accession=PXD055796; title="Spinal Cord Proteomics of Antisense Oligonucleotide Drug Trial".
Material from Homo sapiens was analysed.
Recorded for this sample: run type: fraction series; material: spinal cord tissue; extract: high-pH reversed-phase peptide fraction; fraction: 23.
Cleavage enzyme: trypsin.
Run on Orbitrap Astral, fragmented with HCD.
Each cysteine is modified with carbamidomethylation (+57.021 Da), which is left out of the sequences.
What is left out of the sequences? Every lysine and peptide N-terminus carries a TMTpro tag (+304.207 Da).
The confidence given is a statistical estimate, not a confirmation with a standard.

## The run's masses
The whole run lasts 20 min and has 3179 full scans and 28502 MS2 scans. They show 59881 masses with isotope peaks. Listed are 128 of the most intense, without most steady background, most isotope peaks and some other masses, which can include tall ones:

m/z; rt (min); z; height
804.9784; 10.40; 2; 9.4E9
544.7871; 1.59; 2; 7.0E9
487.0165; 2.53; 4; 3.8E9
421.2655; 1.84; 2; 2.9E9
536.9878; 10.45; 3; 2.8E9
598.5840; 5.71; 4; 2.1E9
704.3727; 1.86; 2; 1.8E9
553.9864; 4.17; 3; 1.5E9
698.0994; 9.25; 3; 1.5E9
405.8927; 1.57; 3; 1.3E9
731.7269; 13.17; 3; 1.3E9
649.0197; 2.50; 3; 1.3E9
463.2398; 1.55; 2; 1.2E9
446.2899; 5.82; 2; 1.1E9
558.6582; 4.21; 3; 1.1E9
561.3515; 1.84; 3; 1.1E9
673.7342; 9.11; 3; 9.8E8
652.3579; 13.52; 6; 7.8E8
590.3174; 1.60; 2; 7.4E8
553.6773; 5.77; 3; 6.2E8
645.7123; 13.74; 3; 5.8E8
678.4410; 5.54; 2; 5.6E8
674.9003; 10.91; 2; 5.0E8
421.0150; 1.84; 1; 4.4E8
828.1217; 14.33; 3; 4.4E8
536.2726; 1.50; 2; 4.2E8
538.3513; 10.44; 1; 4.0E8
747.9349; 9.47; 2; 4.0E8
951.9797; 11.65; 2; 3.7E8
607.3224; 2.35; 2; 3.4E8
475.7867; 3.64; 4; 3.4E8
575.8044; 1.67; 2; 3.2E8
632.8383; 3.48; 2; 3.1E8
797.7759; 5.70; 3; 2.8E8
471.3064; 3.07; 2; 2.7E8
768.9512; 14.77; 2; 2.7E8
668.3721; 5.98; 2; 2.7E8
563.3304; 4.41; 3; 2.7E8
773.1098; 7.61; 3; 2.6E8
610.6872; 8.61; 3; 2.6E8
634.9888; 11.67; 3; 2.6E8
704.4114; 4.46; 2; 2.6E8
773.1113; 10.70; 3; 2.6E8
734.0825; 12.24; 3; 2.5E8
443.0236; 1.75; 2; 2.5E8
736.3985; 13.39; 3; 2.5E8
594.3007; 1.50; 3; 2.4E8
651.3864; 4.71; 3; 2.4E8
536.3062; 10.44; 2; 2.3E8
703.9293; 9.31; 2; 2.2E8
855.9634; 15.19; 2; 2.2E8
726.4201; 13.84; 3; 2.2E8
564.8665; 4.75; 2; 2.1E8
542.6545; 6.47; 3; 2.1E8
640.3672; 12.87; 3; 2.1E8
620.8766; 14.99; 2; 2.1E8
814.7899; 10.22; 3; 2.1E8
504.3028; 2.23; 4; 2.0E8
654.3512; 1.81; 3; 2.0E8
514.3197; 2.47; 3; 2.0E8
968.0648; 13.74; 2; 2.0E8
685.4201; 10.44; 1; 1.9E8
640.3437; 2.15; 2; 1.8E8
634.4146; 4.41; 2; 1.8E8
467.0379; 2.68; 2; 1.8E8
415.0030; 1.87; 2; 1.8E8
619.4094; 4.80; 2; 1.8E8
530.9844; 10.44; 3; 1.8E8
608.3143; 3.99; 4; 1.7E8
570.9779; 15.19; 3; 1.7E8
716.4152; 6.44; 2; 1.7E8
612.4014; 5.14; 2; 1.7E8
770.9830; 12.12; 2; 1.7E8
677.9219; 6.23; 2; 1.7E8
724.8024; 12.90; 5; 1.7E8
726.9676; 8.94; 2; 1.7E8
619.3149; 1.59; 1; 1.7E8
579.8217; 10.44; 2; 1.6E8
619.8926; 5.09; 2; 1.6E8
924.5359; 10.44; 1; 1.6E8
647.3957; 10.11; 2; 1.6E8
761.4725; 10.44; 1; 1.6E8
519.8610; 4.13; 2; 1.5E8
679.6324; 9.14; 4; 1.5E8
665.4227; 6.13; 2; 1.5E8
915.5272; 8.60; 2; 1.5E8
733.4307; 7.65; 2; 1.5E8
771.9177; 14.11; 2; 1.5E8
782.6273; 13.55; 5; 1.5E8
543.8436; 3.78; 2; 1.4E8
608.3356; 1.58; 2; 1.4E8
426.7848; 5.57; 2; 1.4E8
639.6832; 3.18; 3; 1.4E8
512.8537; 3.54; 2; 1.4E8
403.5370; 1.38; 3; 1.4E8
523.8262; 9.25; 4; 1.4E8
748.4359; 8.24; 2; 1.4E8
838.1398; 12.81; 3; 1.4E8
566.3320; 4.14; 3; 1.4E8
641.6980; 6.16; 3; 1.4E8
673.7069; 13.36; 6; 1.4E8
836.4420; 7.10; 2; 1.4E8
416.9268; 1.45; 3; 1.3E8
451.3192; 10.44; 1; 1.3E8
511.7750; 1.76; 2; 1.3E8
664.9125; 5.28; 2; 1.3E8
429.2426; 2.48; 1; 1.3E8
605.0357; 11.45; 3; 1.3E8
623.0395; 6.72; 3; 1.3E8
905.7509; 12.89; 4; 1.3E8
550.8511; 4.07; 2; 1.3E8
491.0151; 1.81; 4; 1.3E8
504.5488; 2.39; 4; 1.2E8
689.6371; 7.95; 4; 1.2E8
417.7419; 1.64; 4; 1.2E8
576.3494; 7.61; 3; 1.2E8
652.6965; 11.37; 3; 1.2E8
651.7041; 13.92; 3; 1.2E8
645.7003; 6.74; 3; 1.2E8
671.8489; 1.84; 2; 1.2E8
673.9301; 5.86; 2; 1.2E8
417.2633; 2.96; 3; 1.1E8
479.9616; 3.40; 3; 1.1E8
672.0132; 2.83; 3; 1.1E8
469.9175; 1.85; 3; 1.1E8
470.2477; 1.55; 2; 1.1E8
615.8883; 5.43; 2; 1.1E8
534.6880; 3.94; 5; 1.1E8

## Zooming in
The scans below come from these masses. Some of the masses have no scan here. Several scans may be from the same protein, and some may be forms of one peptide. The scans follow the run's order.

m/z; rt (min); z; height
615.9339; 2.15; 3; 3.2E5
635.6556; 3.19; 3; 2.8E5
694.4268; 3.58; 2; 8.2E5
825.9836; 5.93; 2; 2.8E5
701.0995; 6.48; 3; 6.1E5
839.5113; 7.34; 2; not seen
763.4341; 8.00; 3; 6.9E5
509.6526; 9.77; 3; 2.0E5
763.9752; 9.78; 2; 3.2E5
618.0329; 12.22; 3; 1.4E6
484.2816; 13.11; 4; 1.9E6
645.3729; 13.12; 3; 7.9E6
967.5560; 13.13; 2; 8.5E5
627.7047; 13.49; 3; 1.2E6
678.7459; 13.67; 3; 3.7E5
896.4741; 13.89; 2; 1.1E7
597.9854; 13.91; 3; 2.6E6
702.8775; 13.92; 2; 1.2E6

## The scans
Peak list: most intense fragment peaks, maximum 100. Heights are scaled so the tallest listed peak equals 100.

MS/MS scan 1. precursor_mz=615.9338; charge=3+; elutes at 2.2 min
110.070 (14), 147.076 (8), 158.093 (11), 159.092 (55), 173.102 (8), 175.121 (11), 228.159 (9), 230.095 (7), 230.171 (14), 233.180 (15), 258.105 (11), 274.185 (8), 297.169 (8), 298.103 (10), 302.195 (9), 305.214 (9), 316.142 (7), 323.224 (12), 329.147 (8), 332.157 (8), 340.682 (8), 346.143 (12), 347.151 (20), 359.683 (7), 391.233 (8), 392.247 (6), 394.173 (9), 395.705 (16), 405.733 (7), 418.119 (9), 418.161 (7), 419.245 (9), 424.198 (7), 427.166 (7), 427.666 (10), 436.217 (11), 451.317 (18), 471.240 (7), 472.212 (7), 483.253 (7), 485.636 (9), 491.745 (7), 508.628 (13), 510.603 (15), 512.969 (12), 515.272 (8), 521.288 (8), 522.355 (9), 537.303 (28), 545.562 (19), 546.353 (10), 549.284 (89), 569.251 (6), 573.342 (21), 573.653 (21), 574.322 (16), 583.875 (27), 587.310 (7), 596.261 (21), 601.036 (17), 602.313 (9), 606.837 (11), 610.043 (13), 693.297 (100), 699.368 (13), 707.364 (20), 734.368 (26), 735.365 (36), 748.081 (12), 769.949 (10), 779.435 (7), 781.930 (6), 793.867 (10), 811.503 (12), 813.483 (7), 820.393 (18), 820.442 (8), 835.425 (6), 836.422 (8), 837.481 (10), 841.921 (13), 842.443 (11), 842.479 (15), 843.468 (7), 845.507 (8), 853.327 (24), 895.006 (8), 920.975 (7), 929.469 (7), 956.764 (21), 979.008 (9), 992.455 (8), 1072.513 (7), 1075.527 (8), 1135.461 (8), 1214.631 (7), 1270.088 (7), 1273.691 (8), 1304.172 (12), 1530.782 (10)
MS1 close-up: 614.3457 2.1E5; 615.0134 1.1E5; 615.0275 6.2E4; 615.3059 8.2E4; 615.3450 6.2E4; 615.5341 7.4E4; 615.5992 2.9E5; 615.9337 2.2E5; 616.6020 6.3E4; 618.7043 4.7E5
Fragment matches: 175.121 (y1); 436.217 (y4); 693.297 (y6); 347.151 (y6^2); 853.327 (y7); 427.166 (y7^2); 549.284 (b2); 735.365 (b3); 992.455 (b5); 158.093 (y1-NH3); 332.157 (y3-NH3); 418.161 (y7-H2O^2); 1135.461 (b6-NH3); 392.247 (a1); 521.288 (a2); 707.364 (a3); 418.119 (internal CPC); 159.092 (immonium W); 305.214 (cleaved tag); 427.666 (y7^2+i)
Candidate: DEWQECPCSSSR picked at isotope +1
ID confidence: 0.99
From: Kelch repeat and BTB domain-containing protein 11 (KBTBD11, O94819)

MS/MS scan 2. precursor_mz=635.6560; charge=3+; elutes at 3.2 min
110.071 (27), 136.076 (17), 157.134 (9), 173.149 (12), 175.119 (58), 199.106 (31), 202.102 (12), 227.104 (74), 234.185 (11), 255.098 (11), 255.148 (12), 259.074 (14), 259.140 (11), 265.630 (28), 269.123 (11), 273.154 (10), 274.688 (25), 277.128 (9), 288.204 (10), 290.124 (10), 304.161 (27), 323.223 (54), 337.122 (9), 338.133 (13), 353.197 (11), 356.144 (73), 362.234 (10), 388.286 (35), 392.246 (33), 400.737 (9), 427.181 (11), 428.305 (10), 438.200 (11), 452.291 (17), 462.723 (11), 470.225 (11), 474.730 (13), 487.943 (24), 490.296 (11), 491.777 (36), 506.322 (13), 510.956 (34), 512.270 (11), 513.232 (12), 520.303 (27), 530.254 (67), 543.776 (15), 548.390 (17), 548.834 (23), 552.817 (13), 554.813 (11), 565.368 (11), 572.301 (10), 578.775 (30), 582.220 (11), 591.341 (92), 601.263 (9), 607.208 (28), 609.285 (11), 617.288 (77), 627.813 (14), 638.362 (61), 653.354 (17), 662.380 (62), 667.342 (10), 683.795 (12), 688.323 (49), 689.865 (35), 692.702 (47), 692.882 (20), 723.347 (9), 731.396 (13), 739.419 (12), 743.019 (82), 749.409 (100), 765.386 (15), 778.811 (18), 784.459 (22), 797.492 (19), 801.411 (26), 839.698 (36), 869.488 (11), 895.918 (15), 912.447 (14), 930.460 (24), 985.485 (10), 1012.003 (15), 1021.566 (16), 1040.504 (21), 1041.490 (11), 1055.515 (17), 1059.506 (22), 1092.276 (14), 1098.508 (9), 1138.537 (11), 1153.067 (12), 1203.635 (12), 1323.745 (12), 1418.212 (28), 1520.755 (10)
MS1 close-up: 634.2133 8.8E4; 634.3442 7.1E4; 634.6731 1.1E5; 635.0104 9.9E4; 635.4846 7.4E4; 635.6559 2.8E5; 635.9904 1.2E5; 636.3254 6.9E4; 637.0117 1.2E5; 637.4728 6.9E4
Fragment matches: 175.119 (y1); 304.161 (y2); 530.254 (y4); 265.630 (y4^2); 617.288 (y5); 688.323 (y6); 801.411 (y7); 930.460 (y8); 1059.506 (y9); 578.775 (y10^2); 392.246 (b1); 520.303 (b3); 591.341 (b4); 662.380 (b5); 749.409 (b6); 513.232 (y4-NH3); 912.447 (y8-H2O); 1041.490 (y9-H2O); 1138.537 (y10-H2O); 731.396 (b6-H2O); 338.133 (internal PEE-H2O); 356.144 (internal PEE)
Candidate: SAGAASPEELASPEER
ID confidence: 0.99
From: Kelch repeat and BTB domain-containing protein 11 (KBTBD11, O94819)

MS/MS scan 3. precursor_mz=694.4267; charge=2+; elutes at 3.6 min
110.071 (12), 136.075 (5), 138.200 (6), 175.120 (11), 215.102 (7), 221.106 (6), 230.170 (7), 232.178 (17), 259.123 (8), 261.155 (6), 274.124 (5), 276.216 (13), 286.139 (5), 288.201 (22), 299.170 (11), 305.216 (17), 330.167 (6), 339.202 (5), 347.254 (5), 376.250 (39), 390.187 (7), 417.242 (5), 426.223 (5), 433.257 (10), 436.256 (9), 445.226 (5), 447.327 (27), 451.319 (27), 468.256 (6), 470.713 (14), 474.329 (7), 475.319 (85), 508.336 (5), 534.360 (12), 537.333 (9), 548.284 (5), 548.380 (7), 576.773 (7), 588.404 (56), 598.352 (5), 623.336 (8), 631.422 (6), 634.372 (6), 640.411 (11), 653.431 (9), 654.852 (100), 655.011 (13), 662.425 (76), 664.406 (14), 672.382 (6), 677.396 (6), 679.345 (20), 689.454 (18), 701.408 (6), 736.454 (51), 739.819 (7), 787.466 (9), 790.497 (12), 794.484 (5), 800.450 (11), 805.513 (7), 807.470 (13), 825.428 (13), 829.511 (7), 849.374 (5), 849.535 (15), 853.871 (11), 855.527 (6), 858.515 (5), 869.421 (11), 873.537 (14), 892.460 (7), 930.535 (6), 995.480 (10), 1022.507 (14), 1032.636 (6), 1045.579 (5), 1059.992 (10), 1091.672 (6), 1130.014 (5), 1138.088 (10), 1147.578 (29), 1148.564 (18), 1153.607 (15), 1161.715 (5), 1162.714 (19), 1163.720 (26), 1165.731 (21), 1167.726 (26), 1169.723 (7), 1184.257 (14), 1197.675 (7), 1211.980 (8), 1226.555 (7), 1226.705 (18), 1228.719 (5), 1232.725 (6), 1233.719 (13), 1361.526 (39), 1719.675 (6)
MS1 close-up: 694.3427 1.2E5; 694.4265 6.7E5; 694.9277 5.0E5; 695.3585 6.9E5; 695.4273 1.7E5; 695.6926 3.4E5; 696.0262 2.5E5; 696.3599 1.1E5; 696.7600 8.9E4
Fragment matches: 451.319 (y1); 598.352 (y2); 800.450 (y4); 376.250 (b1); 475.319 (b2); 588.404 (b3); 689.454 (b4); 790.497 (b5); 534.360 (y2-CH4SO); 736.454 (y4-CH4SO); 849.535 (y5-CH4SO); 873.537 (b6-CH4SO); 447.327 (a2); 662.425 (precursor-CH4SO^2); 305.216 (cleaved tag)
Candidate: AVITTM[Oxidation]K
ID confidence: 0.99
From: 3-ketodihydrosphingosine reductase (KDSR, Q06136)

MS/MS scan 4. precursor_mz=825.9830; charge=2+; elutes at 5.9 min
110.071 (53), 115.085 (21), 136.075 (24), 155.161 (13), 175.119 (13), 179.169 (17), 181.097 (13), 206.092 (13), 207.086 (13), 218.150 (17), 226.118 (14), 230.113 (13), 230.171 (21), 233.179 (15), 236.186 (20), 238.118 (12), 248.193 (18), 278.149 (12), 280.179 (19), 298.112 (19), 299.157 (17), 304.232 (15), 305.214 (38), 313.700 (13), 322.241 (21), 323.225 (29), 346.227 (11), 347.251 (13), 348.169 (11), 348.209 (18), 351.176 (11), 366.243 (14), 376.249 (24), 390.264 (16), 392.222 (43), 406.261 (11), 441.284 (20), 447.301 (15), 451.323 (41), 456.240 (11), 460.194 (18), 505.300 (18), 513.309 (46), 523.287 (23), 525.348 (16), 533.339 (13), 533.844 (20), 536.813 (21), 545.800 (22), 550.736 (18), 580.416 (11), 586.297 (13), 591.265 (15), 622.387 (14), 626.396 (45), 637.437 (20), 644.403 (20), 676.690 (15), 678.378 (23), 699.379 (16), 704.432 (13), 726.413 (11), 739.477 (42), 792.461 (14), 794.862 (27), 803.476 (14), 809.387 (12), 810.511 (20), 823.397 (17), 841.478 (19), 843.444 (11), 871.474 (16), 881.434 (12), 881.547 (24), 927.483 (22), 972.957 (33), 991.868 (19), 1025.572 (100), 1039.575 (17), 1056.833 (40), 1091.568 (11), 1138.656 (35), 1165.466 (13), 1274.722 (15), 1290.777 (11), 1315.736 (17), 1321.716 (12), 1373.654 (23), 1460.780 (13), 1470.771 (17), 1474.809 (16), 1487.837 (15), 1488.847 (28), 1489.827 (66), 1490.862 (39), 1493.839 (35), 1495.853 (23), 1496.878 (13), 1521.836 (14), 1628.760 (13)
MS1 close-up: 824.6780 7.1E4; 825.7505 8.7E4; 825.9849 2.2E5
Fragment matches: 175.119 (y1); 586.297 (y6); 699.379 (y7); 1025.572 (y11); 1138.656 (y12); 376.249 (b1); 513.309 (b2); 626.396 (b3); 739.477 (b4); 810.511 (b5); 881.547 (b6); 533.339 (b8^2); 1290.777 (b11); 226.118 (internal GPA); 110.071 (immonium H); 305.214 (cleaved tag)
Candidate: AHLLAAALGPAGER
ID confidence: 0.99
From: Kelch repeat and BTB domain-containing protein 11 (KBTBD11, O94819)

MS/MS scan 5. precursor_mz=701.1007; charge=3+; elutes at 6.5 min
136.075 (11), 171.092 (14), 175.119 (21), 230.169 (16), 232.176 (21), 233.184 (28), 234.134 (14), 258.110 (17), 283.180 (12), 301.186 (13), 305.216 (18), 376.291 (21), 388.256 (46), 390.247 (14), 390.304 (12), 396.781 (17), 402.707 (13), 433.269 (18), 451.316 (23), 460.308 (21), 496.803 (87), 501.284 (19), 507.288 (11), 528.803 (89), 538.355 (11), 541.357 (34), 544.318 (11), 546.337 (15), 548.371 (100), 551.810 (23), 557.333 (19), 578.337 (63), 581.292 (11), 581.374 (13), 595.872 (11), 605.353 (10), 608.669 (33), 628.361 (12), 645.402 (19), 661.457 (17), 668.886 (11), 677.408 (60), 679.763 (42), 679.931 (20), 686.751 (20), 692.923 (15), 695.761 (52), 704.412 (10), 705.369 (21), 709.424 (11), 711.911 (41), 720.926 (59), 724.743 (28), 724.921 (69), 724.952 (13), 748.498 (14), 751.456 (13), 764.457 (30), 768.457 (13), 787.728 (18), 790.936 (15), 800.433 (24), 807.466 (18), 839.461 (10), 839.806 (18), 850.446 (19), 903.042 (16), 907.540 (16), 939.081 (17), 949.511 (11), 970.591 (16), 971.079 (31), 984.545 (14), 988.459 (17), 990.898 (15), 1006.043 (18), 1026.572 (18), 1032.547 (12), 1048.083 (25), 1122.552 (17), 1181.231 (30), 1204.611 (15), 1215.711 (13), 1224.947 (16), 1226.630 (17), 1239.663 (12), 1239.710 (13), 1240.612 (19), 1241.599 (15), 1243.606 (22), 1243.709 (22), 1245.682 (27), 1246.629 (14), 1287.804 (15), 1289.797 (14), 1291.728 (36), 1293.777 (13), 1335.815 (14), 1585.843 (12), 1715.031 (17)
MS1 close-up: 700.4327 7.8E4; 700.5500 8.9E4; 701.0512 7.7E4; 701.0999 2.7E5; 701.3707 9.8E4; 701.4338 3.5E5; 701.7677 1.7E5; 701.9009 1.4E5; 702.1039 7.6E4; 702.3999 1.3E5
Fragment matches: 451.316 (y1); 548.371 (y2); 661.457 (y3); 748.498 (y4); 528.803 (b4^2); 578.337 (b5^2); 677.408 (b7^2); 720.926 (b8^2); 1335.815 (b7-H2O); 668.886 (b7-NH3^2); 711.911 (b8-H2O^2); 768.457 (b9-H2O^2); 679.763 (precursor-CH4SO^3); 605.353 (internal KGD); 305.216 (cleaved tag)
Candidate: M[Oxidation]KGDVVVSLPK
ID confidence: 0.60
From: Neuroblast differentiation-associated protein AHNAK (AHNAK, Q09666), if the peptide is right

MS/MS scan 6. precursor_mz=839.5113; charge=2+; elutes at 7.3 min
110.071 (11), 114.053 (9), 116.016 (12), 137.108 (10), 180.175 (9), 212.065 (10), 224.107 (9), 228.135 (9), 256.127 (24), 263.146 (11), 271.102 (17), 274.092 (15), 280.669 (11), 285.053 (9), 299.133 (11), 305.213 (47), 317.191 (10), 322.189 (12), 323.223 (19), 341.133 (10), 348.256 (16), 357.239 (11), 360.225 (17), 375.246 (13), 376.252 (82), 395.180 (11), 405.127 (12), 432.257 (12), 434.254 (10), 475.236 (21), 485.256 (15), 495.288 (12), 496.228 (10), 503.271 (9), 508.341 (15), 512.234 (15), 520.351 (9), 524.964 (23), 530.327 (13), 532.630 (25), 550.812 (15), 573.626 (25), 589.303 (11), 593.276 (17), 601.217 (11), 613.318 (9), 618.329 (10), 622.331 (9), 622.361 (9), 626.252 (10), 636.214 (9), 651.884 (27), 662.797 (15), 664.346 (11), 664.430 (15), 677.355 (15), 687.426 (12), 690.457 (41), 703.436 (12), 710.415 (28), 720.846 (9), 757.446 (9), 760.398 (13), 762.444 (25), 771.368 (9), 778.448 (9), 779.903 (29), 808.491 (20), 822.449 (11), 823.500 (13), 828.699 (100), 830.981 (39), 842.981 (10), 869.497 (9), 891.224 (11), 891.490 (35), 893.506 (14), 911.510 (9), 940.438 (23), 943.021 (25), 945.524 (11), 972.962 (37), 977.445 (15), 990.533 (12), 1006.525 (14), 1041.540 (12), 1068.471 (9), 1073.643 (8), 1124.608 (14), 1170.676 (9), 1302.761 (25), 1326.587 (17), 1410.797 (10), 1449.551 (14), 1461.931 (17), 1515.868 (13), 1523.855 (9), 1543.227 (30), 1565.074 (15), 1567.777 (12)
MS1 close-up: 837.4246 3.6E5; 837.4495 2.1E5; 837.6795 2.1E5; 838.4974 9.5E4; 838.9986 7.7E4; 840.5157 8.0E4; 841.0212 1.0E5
Fragment matches: 508.341 (y2); 664.430 (y4); 808.491 (y6); 1302.761 (y11); 651.884 (y11^2); 376.252 (b1); 530.327 (b3); 757.446 (b5); 1170.676 (b10); 348.256 (a1); 305.213 (cleaved tag)
Candidate: APGLNLSGVGGK
ID confidence: 0.50
From: Neuroblast differentiation-associated protein AHNAK (AHNAK, Q09666), if the peptide is right

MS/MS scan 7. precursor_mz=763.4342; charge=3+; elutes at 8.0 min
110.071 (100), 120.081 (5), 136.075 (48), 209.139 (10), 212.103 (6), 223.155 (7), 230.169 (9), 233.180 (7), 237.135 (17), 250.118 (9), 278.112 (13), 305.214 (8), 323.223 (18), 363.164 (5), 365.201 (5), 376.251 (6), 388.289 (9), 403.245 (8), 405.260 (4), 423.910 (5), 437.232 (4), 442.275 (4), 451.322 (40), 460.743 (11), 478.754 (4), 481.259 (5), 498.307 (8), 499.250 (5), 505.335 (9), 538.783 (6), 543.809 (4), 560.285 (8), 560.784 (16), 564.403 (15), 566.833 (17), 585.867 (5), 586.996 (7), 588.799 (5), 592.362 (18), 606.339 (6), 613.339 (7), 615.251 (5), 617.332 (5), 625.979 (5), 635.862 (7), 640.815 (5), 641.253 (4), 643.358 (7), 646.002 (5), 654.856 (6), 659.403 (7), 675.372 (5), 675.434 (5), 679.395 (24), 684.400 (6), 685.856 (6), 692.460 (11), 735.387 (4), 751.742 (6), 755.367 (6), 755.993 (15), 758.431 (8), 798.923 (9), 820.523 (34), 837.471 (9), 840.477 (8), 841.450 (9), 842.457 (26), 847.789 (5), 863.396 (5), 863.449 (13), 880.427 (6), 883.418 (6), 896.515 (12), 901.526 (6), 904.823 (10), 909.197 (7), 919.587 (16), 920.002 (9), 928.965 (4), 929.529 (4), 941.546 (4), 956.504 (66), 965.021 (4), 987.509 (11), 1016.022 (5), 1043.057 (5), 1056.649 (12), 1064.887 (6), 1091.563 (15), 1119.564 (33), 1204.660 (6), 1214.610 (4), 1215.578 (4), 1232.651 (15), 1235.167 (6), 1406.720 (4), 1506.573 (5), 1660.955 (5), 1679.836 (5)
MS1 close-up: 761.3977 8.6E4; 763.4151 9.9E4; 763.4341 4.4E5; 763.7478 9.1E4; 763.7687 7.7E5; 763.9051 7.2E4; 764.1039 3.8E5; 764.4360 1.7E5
Fragment matches: 451.322 (y1); 564.403 (y2); 692.460 (y3); 820.523 (y5); 919.587 (y6); 1056.649 (y7); 505.335 (b2); 592.362 (b3); 679.395 (b4); 842.457 (b5); 956.504 (b6); 1119.564 (b7); 1232.651 (b8); 798.923 (b12^2); 675.434 (y3-NH3); 1091.563 (a7); 1204.660 (a8); 209.139 (internal HV-CO); 237.135 (internal HV); 250.118 (internal YN-CO); 278.112 (internal YN); 110.071 (immonium H); 136.075 (immonium Y); 305.214 (cleaved tag)
Candidate: SLSSYNYIHVGAQLK
ID confidence: 0.99
From: Unconventional myosin-Id (MYO1D, O94832)

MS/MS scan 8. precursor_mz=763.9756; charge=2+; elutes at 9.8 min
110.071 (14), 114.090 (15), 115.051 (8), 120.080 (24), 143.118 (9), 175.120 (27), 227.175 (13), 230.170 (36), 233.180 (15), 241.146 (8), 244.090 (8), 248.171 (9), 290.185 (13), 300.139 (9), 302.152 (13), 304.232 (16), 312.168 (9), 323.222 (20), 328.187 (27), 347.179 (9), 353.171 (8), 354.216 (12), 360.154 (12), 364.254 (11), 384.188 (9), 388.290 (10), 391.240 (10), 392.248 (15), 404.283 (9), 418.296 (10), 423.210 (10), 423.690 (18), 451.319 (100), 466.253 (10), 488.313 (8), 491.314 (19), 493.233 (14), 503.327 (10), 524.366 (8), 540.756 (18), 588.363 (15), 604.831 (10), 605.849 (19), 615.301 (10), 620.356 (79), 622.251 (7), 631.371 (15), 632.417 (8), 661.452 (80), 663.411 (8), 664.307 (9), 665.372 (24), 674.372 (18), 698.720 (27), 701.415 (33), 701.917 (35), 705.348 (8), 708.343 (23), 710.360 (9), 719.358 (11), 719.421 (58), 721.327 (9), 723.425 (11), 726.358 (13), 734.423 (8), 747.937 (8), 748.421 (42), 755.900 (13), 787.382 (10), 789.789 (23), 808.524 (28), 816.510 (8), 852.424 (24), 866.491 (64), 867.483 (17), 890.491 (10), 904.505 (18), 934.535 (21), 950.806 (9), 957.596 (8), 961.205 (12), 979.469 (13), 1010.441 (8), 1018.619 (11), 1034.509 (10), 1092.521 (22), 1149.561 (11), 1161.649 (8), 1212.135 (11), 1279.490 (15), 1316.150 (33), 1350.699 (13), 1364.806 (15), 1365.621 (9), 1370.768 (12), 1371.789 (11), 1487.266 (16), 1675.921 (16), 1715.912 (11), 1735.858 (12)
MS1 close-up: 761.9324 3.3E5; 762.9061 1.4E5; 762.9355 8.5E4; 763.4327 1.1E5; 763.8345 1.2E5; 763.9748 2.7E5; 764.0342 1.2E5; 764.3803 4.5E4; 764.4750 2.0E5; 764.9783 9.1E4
Fragment matches: 451.319 (y1); 661.452 (y3); 808.524 (y4); 392.248 (b1); 491.314 (b2); 620.356 (b3); 719.421 (b4); 866.491 (b5); 1018.619 (y6-H2O); 701.415 (b4-H2O); 364.254 (a1); 328.187 (internal VEV); 120.080 (immonium F)
Candidate: SVEVFPLK
ID confidence: 0.98
From: Protein FAM171A1 (FAM171A1, Q5VUB5)

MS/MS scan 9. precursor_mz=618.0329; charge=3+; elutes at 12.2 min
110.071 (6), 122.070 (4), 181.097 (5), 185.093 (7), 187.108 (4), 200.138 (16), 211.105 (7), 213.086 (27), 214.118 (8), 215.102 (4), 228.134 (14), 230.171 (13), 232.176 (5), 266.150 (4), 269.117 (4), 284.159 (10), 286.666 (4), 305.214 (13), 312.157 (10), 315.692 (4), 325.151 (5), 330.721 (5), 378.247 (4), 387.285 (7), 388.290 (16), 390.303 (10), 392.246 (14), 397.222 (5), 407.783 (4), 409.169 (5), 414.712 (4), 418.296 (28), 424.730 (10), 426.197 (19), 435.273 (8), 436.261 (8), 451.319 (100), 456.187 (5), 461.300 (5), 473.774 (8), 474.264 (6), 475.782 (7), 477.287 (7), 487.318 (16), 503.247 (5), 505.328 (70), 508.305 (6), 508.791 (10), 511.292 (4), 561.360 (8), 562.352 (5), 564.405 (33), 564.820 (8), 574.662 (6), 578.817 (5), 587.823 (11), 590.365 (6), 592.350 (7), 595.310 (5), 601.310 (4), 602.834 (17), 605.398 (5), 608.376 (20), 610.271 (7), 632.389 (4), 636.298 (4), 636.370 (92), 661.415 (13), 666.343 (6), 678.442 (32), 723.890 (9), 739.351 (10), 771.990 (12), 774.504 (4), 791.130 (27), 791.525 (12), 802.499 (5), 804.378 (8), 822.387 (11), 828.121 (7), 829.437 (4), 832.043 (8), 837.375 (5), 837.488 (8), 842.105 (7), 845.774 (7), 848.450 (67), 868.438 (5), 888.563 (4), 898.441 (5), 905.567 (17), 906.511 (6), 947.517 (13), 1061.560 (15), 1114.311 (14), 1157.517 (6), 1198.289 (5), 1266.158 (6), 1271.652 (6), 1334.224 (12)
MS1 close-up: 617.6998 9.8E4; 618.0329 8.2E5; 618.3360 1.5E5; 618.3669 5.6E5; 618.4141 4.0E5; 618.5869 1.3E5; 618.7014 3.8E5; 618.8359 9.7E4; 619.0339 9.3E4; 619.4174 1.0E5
Fragment matches: 451.319 (y1); 564.405 (y2); 678.442 (y3); 791.525 (y4); 905.567 (y5); 418.296 (b1); 505.328 (b2); 636.370 (b3); 848.450 (b5); 947.517 (b6); 1061.560 (b7); 661.415 (y3-NH3); 774.504 (y4-NH3); 487.318 (b2-H2O); 1271.652 (b9-NH3); 390.303 (a1); 608.376 (a3); 185.093 (internal PD-CO); 187.108 (internal DV-CO); 200.138 (internal NL-CO); 213.086 (internal PD); 214.118 (internal VN); 215.102 (internal DV); 228.134 (internal NL); 312.157 (internal PDV); 426.197 (internal PDVN); 305.214 (cleaved tag)
Candidate: ISMPDVNLNLK
ID confidence: 0.99
From: Neuroblast differentiation-associated protein AHNAK (AHNAK, Q09666)

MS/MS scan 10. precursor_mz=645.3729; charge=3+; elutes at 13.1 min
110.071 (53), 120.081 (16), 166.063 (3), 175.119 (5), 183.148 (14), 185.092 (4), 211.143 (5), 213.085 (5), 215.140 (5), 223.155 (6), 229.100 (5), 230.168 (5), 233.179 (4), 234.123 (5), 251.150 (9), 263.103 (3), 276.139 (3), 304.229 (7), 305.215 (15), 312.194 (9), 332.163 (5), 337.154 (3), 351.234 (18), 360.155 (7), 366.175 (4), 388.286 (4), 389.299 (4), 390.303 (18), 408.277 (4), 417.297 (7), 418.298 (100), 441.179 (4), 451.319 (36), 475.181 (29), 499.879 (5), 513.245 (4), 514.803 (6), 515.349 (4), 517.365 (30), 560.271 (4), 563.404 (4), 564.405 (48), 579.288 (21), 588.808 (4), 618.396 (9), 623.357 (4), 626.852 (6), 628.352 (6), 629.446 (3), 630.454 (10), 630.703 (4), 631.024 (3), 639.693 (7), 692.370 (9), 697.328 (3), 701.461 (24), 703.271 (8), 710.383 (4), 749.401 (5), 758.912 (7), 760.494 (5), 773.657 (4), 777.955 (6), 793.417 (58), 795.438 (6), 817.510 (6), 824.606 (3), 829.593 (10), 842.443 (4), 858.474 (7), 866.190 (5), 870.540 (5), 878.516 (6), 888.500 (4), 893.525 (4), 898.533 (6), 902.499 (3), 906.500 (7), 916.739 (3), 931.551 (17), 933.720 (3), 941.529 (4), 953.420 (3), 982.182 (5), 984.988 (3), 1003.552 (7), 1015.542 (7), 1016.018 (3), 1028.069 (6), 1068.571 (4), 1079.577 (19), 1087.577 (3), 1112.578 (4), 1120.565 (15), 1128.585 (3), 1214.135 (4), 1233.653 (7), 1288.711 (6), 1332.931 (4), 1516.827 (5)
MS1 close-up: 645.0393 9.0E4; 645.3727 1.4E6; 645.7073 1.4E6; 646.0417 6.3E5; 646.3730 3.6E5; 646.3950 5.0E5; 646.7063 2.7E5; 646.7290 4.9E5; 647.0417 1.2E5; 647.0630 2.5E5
Fragment matches: 451.319 (y1); 564.405 (y2); 701.461 (y3); 351.234 (y3^2); 1288.711 (y8); 710.383 (y9^2); 1516.827 (y10); 758.912 (y10^2); 418.298 (b1); 515.349 (b2); 858.474 (b5); 1120.565 (b7); 1233.653 (b8); 390.303 (a1); 618.396 (a3); 639.693 (precursor-NH3^3); 185.092 (internal PD-CO); 213.085 (internal PD); 223.155 (internal LH-CO); 229.100 (internal PM); 251.150 (internal LH); 263.103 (internal DF); 360.155 (internal PDF); 366.175 (internal DLH); 441.179 (internal PMPD); 475.181 (internal PDFD); 513.245 (internal FDLH); 703.271 (internal PMPDFD); 110.071 (immonium H); 120.081 (immonium F); 305.215 (cleaved tag)
Candidate: IPMPDFDLHLK
ID confidence: 0.99
From: Neuroblast differentiation-associated protein AHNAK (AHNAK, Q09666)

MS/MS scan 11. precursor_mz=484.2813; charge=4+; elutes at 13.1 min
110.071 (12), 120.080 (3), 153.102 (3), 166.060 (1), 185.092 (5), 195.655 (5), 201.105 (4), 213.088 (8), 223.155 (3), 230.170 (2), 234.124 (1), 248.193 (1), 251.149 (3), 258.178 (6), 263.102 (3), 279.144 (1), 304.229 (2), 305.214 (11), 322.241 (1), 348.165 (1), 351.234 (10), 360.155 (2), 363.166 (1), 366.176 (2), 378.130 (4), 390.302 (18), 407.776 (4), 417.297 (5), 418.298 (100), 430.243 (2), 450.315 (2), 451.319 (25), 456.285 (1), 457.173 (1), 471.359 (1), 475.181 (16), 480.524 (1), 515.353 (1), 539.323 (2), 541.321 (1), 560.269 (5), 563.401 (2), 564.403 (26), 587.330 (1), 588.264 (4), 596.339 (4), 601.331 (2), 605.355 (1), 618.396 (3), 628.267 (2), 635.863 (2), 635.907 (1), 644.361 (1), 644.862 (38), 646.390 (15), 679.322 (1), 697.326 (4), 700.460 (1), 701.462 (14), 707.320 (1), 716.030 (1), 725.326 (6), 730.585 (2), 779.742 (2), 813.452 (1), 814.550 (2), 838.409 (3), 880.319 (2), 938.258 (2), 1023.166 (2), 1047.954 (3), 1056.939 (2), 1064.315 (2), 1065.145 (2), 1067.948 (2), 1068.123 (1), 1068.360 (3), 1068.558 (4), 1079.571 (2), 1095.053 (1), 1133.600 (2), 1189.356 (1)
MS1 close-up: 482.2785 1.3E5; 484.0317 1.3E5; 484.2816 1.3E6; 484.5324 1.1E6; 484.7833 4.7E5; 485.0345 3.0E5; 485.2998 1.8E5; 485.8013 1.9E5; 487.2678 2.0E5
The same neutral mass as scan 10, in a different charge state and at about the same time. The peaks in common include that scan's b1, b2, y1, y2, y3 and y3^2.
Fragment matches: 451.319 (y1); 564.403 (y2); 701.462 (y3); 351.234 (y3^2); 814.550 (y4); 407.776 (y4^2); 596.339 (y7^2); 644.862 (y8^2); 430.243 (y8^3); 418.298 (b1); 515.353 (b2); 646.390 (b3); 456.285 (y5-H2O^2); 587.330 (y7-H2O^2); 635.863 (y8-H2O^2); 390.302 (a1); 618.396 (a3); 185.092 (internal PD-CO); 213.088 (internal PD); 223.155 (internal LH-CO); 251.149 (internal LH); 263.102 (internal DF); 360.155 (internal PDF); 366.176 (internal DLH); 378.130 (internal DFD); 475.181 (internal PDFD); 588.264 (internal PDFDL); 725.326 (internal PDFDLH); 110.071 (immonium H); 120.080 (immonium F); 305.214 (cleaved tag)
Candidate: IPMPDFDLHLK
ID confidence: 0.99
From: Neuroblast differentiation-associated protein AHNAK (AHNAK, Q09666)

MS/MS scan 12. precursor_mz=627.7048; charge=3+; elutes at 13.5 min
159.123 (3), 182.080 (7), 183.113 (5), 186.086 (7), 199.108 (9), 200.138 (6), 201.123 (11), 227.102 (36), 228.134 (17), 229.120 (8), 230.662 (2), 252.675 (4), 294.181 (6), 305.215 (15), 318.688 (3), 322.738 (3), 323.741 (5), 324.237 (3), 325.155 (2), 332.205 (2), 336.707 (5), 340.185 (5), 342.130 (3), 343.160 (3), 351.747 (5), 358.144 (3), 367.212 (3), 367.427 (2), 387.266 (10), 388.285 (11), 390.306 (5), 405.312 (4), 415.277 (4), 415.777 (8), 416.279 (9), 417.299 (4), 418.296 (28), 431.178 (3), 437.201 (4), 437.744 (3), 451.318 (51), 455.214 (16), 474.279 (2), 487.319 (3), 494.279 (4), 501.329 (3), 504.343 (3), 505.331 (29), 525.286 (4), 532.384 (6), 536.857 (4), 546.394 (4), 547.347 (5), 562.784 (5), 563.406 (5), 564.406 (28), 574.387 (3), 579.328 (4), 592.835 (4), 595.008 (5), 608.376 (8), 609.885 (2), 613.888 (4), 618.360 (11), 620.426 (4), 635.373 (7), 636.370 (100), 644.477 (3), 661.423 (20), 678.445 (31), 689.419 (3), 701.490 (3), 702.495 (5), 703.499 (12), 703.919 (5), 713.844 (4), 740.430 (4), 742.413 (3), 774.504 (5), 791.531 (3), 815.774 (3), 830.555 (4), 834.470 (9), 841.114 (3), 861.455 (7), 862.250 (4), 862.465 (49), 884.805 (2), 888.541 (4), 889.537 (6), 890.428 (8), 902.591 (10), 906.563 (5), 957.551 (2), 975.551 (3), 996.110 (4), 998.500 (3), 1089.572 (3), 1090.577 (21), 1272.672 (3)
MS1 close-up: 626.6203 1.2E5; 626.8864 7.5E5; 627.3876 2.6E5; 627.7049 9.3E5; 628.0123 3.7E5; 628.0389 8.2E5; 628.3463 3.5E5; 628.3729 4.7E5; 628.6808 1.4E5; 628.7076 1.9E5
Fragment matches: 451.318 (y1); 564.406 (y2); 678.445 (y3); 791.531 (y4); 906.563 (y5); 418.296 (b1); 505.331 (b2); 636.370 (b3); 862.465 (b5); 975.551 (b6); 1090.577 (b7); 546.394 (y2-H2O); 661.423 (y3-NH3); 774.504 (y4-NH3); 888.541 (y5-H2O); 889.537 (y5-NH3); 487.319 (b2-H2O); 618.360 (b3-H2O); 390.306 (a1); 608.376 (a3); 834.470 (a5); 199.108 (internal PE-CO); 200.138 (internal LN-CO); 201.123 (internal ID-CO); 227.102 (internal PE); 228.134 (internal LN); 229.120 (internal ID); 340.185 (internal PEI); 343.160 (internal DLN); 358.144 (internal MPE); 455.214 (internal PEID); 305.215 (cleaved tag)
Candidate: ISMPEIDLNLK
ID confidence: 0.99
From: Neuroblast differentiation-associated protein AHNAK (AHNAK, Q09666)

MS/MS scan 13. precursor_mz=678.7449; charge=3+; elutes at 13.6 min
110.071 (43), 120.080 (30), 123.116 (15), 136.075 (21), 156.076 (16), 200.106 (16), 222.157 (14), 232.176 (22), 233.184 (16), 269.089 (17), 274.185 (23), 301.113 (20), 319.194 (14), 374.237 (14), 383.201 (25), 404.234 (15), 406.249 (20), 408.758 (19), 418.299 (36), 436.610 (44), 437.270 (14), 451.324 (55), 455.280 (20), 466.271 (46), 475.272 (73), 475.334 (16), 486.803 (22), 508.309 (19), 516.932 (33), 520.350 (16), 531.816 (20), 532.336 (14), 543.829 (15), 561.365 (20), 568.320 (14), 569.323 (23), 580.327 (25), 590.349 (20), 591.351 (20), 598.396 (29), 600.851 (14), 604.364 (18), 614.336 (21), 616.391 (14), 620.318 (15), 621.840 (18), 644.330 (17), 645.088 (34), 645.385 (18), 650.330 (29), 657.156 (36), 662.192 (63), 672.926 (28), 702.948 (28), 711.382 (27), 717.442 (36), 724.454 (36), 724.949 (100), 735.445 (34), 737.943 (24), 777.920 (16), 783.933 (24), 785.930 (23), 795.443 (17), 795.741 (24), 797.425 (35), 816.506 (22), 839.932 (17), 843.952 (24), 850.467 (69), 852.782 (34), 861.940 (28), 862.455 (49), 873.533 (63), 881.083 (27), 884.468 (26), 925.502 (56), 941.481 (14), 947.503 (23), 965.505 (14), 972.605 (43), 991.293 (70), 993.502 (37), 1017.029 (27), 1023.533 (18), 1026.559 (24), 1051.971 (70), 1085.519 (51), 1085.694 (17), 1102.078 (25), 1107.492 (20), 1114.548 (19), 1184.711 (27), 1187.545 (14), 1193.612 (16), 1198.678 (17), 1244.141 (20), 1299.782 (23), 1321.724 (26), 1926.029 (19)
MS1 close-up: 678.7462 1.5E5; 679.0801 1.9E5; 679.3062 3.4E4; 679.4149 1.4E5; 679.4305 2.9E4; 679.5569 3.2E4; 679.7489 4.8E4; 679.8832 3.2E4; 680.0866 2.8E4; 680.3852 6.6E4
Fragment matches: 451.324 (y1); 598.396 (y2); 735.445 (y3); 850.467 (y4); 475.272 (y5^2); 531.816 (y6^2); 418.299 (b1); 604.364 (b3); 717.442 (b4); 816.506 (b5); 873.533 (b6); 972.605 (b7); 1085.694 (b8); 1299.782 (b10); 783.933 (b12-NH3^2); 110.071 (immonium H); 120.080 (immonium F)
Candidate: IGELVGVLVN[Deamidated]HFK
ID confidence: 0.99
From: Unconventional myosin-Id (MYO1D, O94832)

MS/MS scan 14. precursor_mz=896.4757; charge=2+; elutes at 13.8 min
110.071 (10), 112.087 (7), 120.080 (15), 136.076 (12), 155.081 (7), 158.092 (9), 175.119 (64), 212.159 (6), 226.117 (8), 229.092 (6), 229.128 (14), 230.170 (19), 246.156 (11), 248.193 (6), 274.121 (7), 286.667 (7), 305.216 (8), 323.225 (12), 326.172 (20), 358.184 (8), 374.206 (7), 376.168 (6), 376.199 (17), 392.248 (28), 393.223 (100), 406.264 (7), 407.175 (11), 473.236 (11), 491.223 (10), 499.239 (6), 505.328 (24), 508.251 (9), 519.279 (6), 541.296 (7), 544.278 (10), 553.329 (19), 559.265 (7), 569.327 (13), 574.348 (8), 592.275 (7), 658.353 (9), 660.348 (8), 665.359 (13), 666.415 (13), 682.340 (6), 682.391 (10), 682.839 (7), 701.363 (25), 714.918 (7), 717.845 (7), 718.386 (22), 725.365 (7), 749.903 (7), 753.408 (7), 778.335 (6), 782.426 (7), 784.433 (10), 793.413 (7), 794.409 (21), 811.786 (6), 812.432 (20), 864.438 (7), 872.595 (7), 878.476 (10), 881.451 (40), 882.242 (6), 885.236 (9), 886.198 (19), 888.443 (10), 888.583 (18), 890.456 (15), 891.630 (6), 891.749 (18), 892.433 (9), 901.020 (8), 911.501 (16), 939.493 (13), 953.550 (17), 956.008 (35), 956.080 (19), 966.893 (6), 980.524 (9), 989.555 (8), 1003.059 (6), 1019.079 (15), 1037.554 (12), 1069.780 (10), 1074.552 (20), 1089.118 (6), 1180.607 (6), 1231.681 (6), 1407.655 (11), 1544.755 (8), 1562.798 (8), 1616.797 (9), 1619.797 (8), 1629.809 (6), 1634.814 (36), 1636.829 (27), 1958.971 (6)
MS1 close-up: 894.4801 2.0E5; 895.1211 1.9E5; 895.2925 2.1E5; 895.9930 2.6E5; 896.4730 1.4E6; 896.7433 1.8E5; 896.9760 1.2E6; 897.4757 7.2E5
Fragment matches: 175.119 (y1); 246.156 (y2); 393.223 (y3); 508.251 (y4); 718.386 (y6); 881.451 (y7); 980.524 (y8); 392.248 (b1); 505.328 (b2); 665.359 (b3); 812.432 (b4); 911.501 (b5); 1074.552 (b6); 158.092 (y1-NH3); 229.128 (y2-NH3); 376.199 (y3-NH3); 491.223 (y4-NH3); 701.363 (y6-NH3); 864.438 (y7-NH3); 794.409 (b4-H2O); 784.433 (a4); 326.172 (internal PLD); 374.206 (internal YPL); 407.175 (internal CFV); 473.236 (internal PLDF); 544.278 (internal PLDFA); 112.087 (immonium R-NH3); 120.080 (immonium F); 136.076 (immonium Y); 305.216 (cleaved tag)
Candidate: SLCFVYPLDFAR
ID confidence: 0.99
From: ADP/ATP translocase 2 (SLC25A5, P05141) (or a close relative)

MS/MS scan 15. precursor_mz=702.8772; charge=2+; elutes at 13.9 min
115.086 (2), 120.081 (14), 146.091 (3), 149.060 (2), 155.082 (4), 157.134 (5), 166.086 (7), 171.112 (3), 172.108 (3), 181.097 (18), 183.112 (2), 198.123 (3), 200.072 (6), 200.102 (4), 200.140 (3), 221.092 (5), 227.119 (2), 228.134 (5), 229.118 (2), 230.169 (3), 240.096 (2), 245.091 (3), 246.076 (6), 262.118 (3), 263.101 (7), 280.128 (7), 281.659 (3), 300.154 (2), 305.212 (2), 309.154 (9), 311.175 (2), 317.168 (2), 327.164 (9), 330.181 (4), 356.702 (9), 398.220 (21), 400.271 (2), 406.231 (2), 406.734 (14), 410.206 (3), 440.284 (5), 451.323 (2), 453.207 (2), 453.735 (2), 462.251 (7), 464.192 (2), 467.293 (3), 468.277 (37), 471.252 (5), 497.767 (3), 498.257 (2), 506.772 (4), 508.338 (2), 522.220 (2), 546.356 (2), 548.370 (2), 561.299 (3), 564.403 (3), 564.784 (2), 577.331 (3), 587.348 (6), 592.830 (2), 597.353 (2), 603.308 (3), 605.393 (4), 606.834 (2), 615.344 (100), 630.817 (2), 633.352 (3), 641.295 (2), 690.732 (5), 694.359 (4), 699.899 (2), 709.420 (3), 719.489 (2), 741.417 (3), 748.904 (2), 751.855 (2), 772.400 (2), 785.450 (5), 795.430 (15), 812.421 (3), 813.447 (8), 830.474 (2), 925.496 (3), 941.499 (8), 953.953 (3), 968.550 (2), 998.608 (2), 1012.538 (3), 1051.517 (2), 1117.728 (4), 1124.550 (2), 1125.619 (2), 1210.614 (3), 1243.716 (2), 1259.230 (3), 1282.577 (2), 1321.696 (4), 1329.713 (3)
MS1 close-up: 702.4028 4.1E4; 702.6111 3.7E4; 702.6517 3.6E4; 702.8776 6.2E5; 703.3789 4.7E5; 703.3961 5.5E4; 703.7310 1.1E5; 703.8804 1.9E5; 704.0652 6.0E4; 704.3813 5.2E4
Fragment matches: 166.086 (y1); 280.128 (y2); 468.277 (b1); 615.344 (b2); 813.447 (b4); 941.499 (b5); 1012.538 (b6); 1125.619 (b7); 262.118 (y2-H2O); 263.101 (y2-NH3); 772.400 (y7-H2O); 795.430 (b4-H2O); 440.284 (a1); 587.348 (a2); 785.450 (a4); 694.359 (precursor-NH3^2); 172.108 (internal QA-CO); 200.102 (internal QA); 200.140 (internal LN-CO); 228.134 (internal LN); 309.154 (internal PTQ-H2O); 327.164 (internal PTQ); 120.081 (immonium F); 305.212 (cleaved tag)
Candidate: YFPTQALNF
ID confidence: 0.99
From: ADP/ATP translocase 2 (SLC25A5, P05141) (or a close relative)

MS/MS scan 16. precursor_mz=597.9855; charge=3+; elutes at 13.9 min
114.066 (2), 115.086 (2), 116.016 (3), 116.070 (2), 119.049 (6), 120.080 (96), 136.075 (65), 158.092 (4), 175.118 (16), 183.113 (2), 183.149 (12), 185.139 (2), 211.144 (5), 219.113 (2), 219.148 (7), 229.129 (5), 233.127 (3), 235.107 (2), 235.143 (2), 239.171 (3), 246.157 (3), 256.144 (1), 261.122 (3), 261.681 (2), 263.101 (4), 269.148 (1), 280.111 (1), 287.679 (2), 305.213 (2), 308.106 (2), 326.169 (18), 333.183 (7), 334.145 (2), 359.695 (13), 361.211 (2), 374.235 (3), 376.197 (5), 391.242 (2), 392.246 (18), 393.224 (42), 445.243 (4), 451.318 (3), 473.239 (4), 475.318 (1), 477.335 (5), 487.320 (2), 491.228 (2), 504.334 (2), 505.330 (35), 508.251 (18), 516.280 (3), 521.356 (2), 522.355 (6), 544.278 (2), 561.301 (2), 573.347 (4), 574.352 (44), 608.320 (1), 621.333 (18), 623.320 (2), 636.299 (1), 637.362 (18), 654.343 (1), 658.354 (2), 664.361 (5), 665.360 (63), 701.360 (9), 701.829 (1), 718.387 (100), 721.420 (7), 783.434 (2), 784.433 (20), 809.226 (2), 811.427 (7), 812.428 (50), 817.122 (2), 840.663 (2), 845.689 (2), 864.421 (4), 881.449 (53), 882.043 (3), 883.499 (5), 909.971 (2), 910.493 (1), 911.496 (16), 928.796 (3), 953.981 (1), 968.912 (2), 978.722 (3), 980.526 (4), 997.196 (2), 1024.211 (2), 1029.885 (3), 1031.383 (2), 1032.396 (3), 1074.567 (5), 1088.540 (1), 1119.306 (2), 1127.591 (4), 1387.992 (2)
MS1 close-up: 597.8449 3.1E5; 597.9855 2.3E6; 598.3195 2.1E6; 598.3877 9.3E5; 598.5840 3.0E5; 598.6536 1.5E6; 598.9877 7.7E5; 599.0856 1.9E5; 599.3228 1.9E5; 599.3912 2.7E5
The same neutral mass as scan 14, at another charge and at about the same time. The peaks in common include scan 14's b6, y1, y2, y3, y4, y6, y7 and y8.
Fragment matches: 175.118 (y1); 246.157 (y2); 393.224 (y3); 508.251 (y4); 621.333 (y5); 718.387 (y6); 359.695 (y6^2); 881.449 (y7); 980.526 (y8); 1127.591 (y9); 392.246 (b1); 505.330 (b2); 665.360 (b3); 812.428 (b4); 911.496 (b5); 1074.567 (b6); 158.092 (y1-NH3); 229.129 (y2-NH3); 376.197 (y3-NH3); 491.228 (y4-NH3); 701.360 (y6-NH3); 864.421 (y7-NH3); 487.320 (b2-H2O); 477.335 (a2); 637.362 (a3); 784.433 (a4); 883.499 (a5); 183.149 (internal PL-CO); 211.144 (internal PL); 219.113 (internal FA); 233.127 (internal YP-CO); 235.107 (internal DF-CO); 261.122 (internal YP); 263.101 (internal DF); 280.111 (internal CF-CO); 308.106 (internal CF); 326.169 (internal PLD); 473.239 (internal PLDF); 544.278 (internal PLDFA); 120.080 (immonium F); 136.075 (immonium Y); 305.213 (cleaved tag)
Candidate: SLCFVYPLDFAR
ID confidence: 0.99
From: ADP/ATP translocase 2 (SLC25A5, P05141) (or a close relative)

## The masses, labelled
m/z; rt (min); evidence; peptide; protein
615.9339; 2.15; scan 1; DEWQECPCSSSR picked at isotope +1; KBTBD11
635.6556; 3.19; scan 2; SAGAASPEELASPEER; KBTBD11
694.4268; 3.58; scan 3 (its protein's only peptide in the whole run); AVITTM[Oxidation]K; KDSR (rests on one peptide)
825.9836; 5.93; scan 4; AHLLAAALGPAGER; KBTBD11
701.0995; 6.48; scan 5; M[Oxidation]KGDVVVSLPK (uncertain); AHNAK, if the peptide is right
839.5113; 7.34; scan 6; APGLNLSGVGGK (uncertain); AHNAK, if the peptide is right
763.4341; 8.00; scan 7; SLSSYNYIHVGAQLK; MYO1D
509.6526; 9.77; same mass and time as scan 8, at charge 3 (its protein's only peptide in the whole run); SVEVFPLK; FAM171A1 (rests on one peptide)
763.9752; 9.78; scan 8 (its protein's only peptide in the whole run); SVEVFPLK; FAM171A1 (rests on one peptide)
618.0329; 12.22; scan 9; ISMPDVNLNLK; AHNAK
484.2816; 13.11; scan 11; IPMPDFDLHLK; AHNAK
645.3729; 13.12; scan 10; IPMPDFDLHLK; AHNAK
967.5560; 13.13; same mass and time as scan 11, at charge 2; IPMPDFDLHLK; AHNAK
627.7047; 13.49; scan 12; ISMPEIDLNLK; AHNAK
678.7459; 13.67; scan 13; IGELVGVLVN[Deamidated]HFK; MYO1D
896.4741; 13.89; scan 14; SLCFVYPLDFAR; SLC25A5 (or a close relative)
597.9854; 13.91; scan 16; SLCFVYPLDFAR; SLC25A5 (or a close relative)
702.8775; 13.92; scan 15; YFPTQALNF; SLC25A5 (or a close relative)

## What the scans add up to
- Scans 1, 2 and 4: 3 peptides of Kelch repeat and BTB domain-containing protein 11 (KBTBD11, O94819). These scans cover residues 82-97, 294-307 and 478-489 of its 623 residues.
- Scans 7 and 13: 2 peptides of Unconventional myosin-Id (MYO1D, O94832). These scans cover residues 224-238 and 942-954 of its 1006 residues.
- Scans 9, 10, 11 and 12: 3 peptides of Neuroblast differentiation-associated protein AHNAK (AHNAK, Q09666). These scans cover residues 2184-2194, 2963-2973 and 3293-3303 of its 5890 residues. Scans 5 and 6 may belong here too.
- Scans 14, 15 and 16: 2 peptides of ADP/ATP translocase 2 (SLC25A5, P05141). These scans cover residues 81-89 and 127-138 of its 298 residues. Each could also come from a close relative.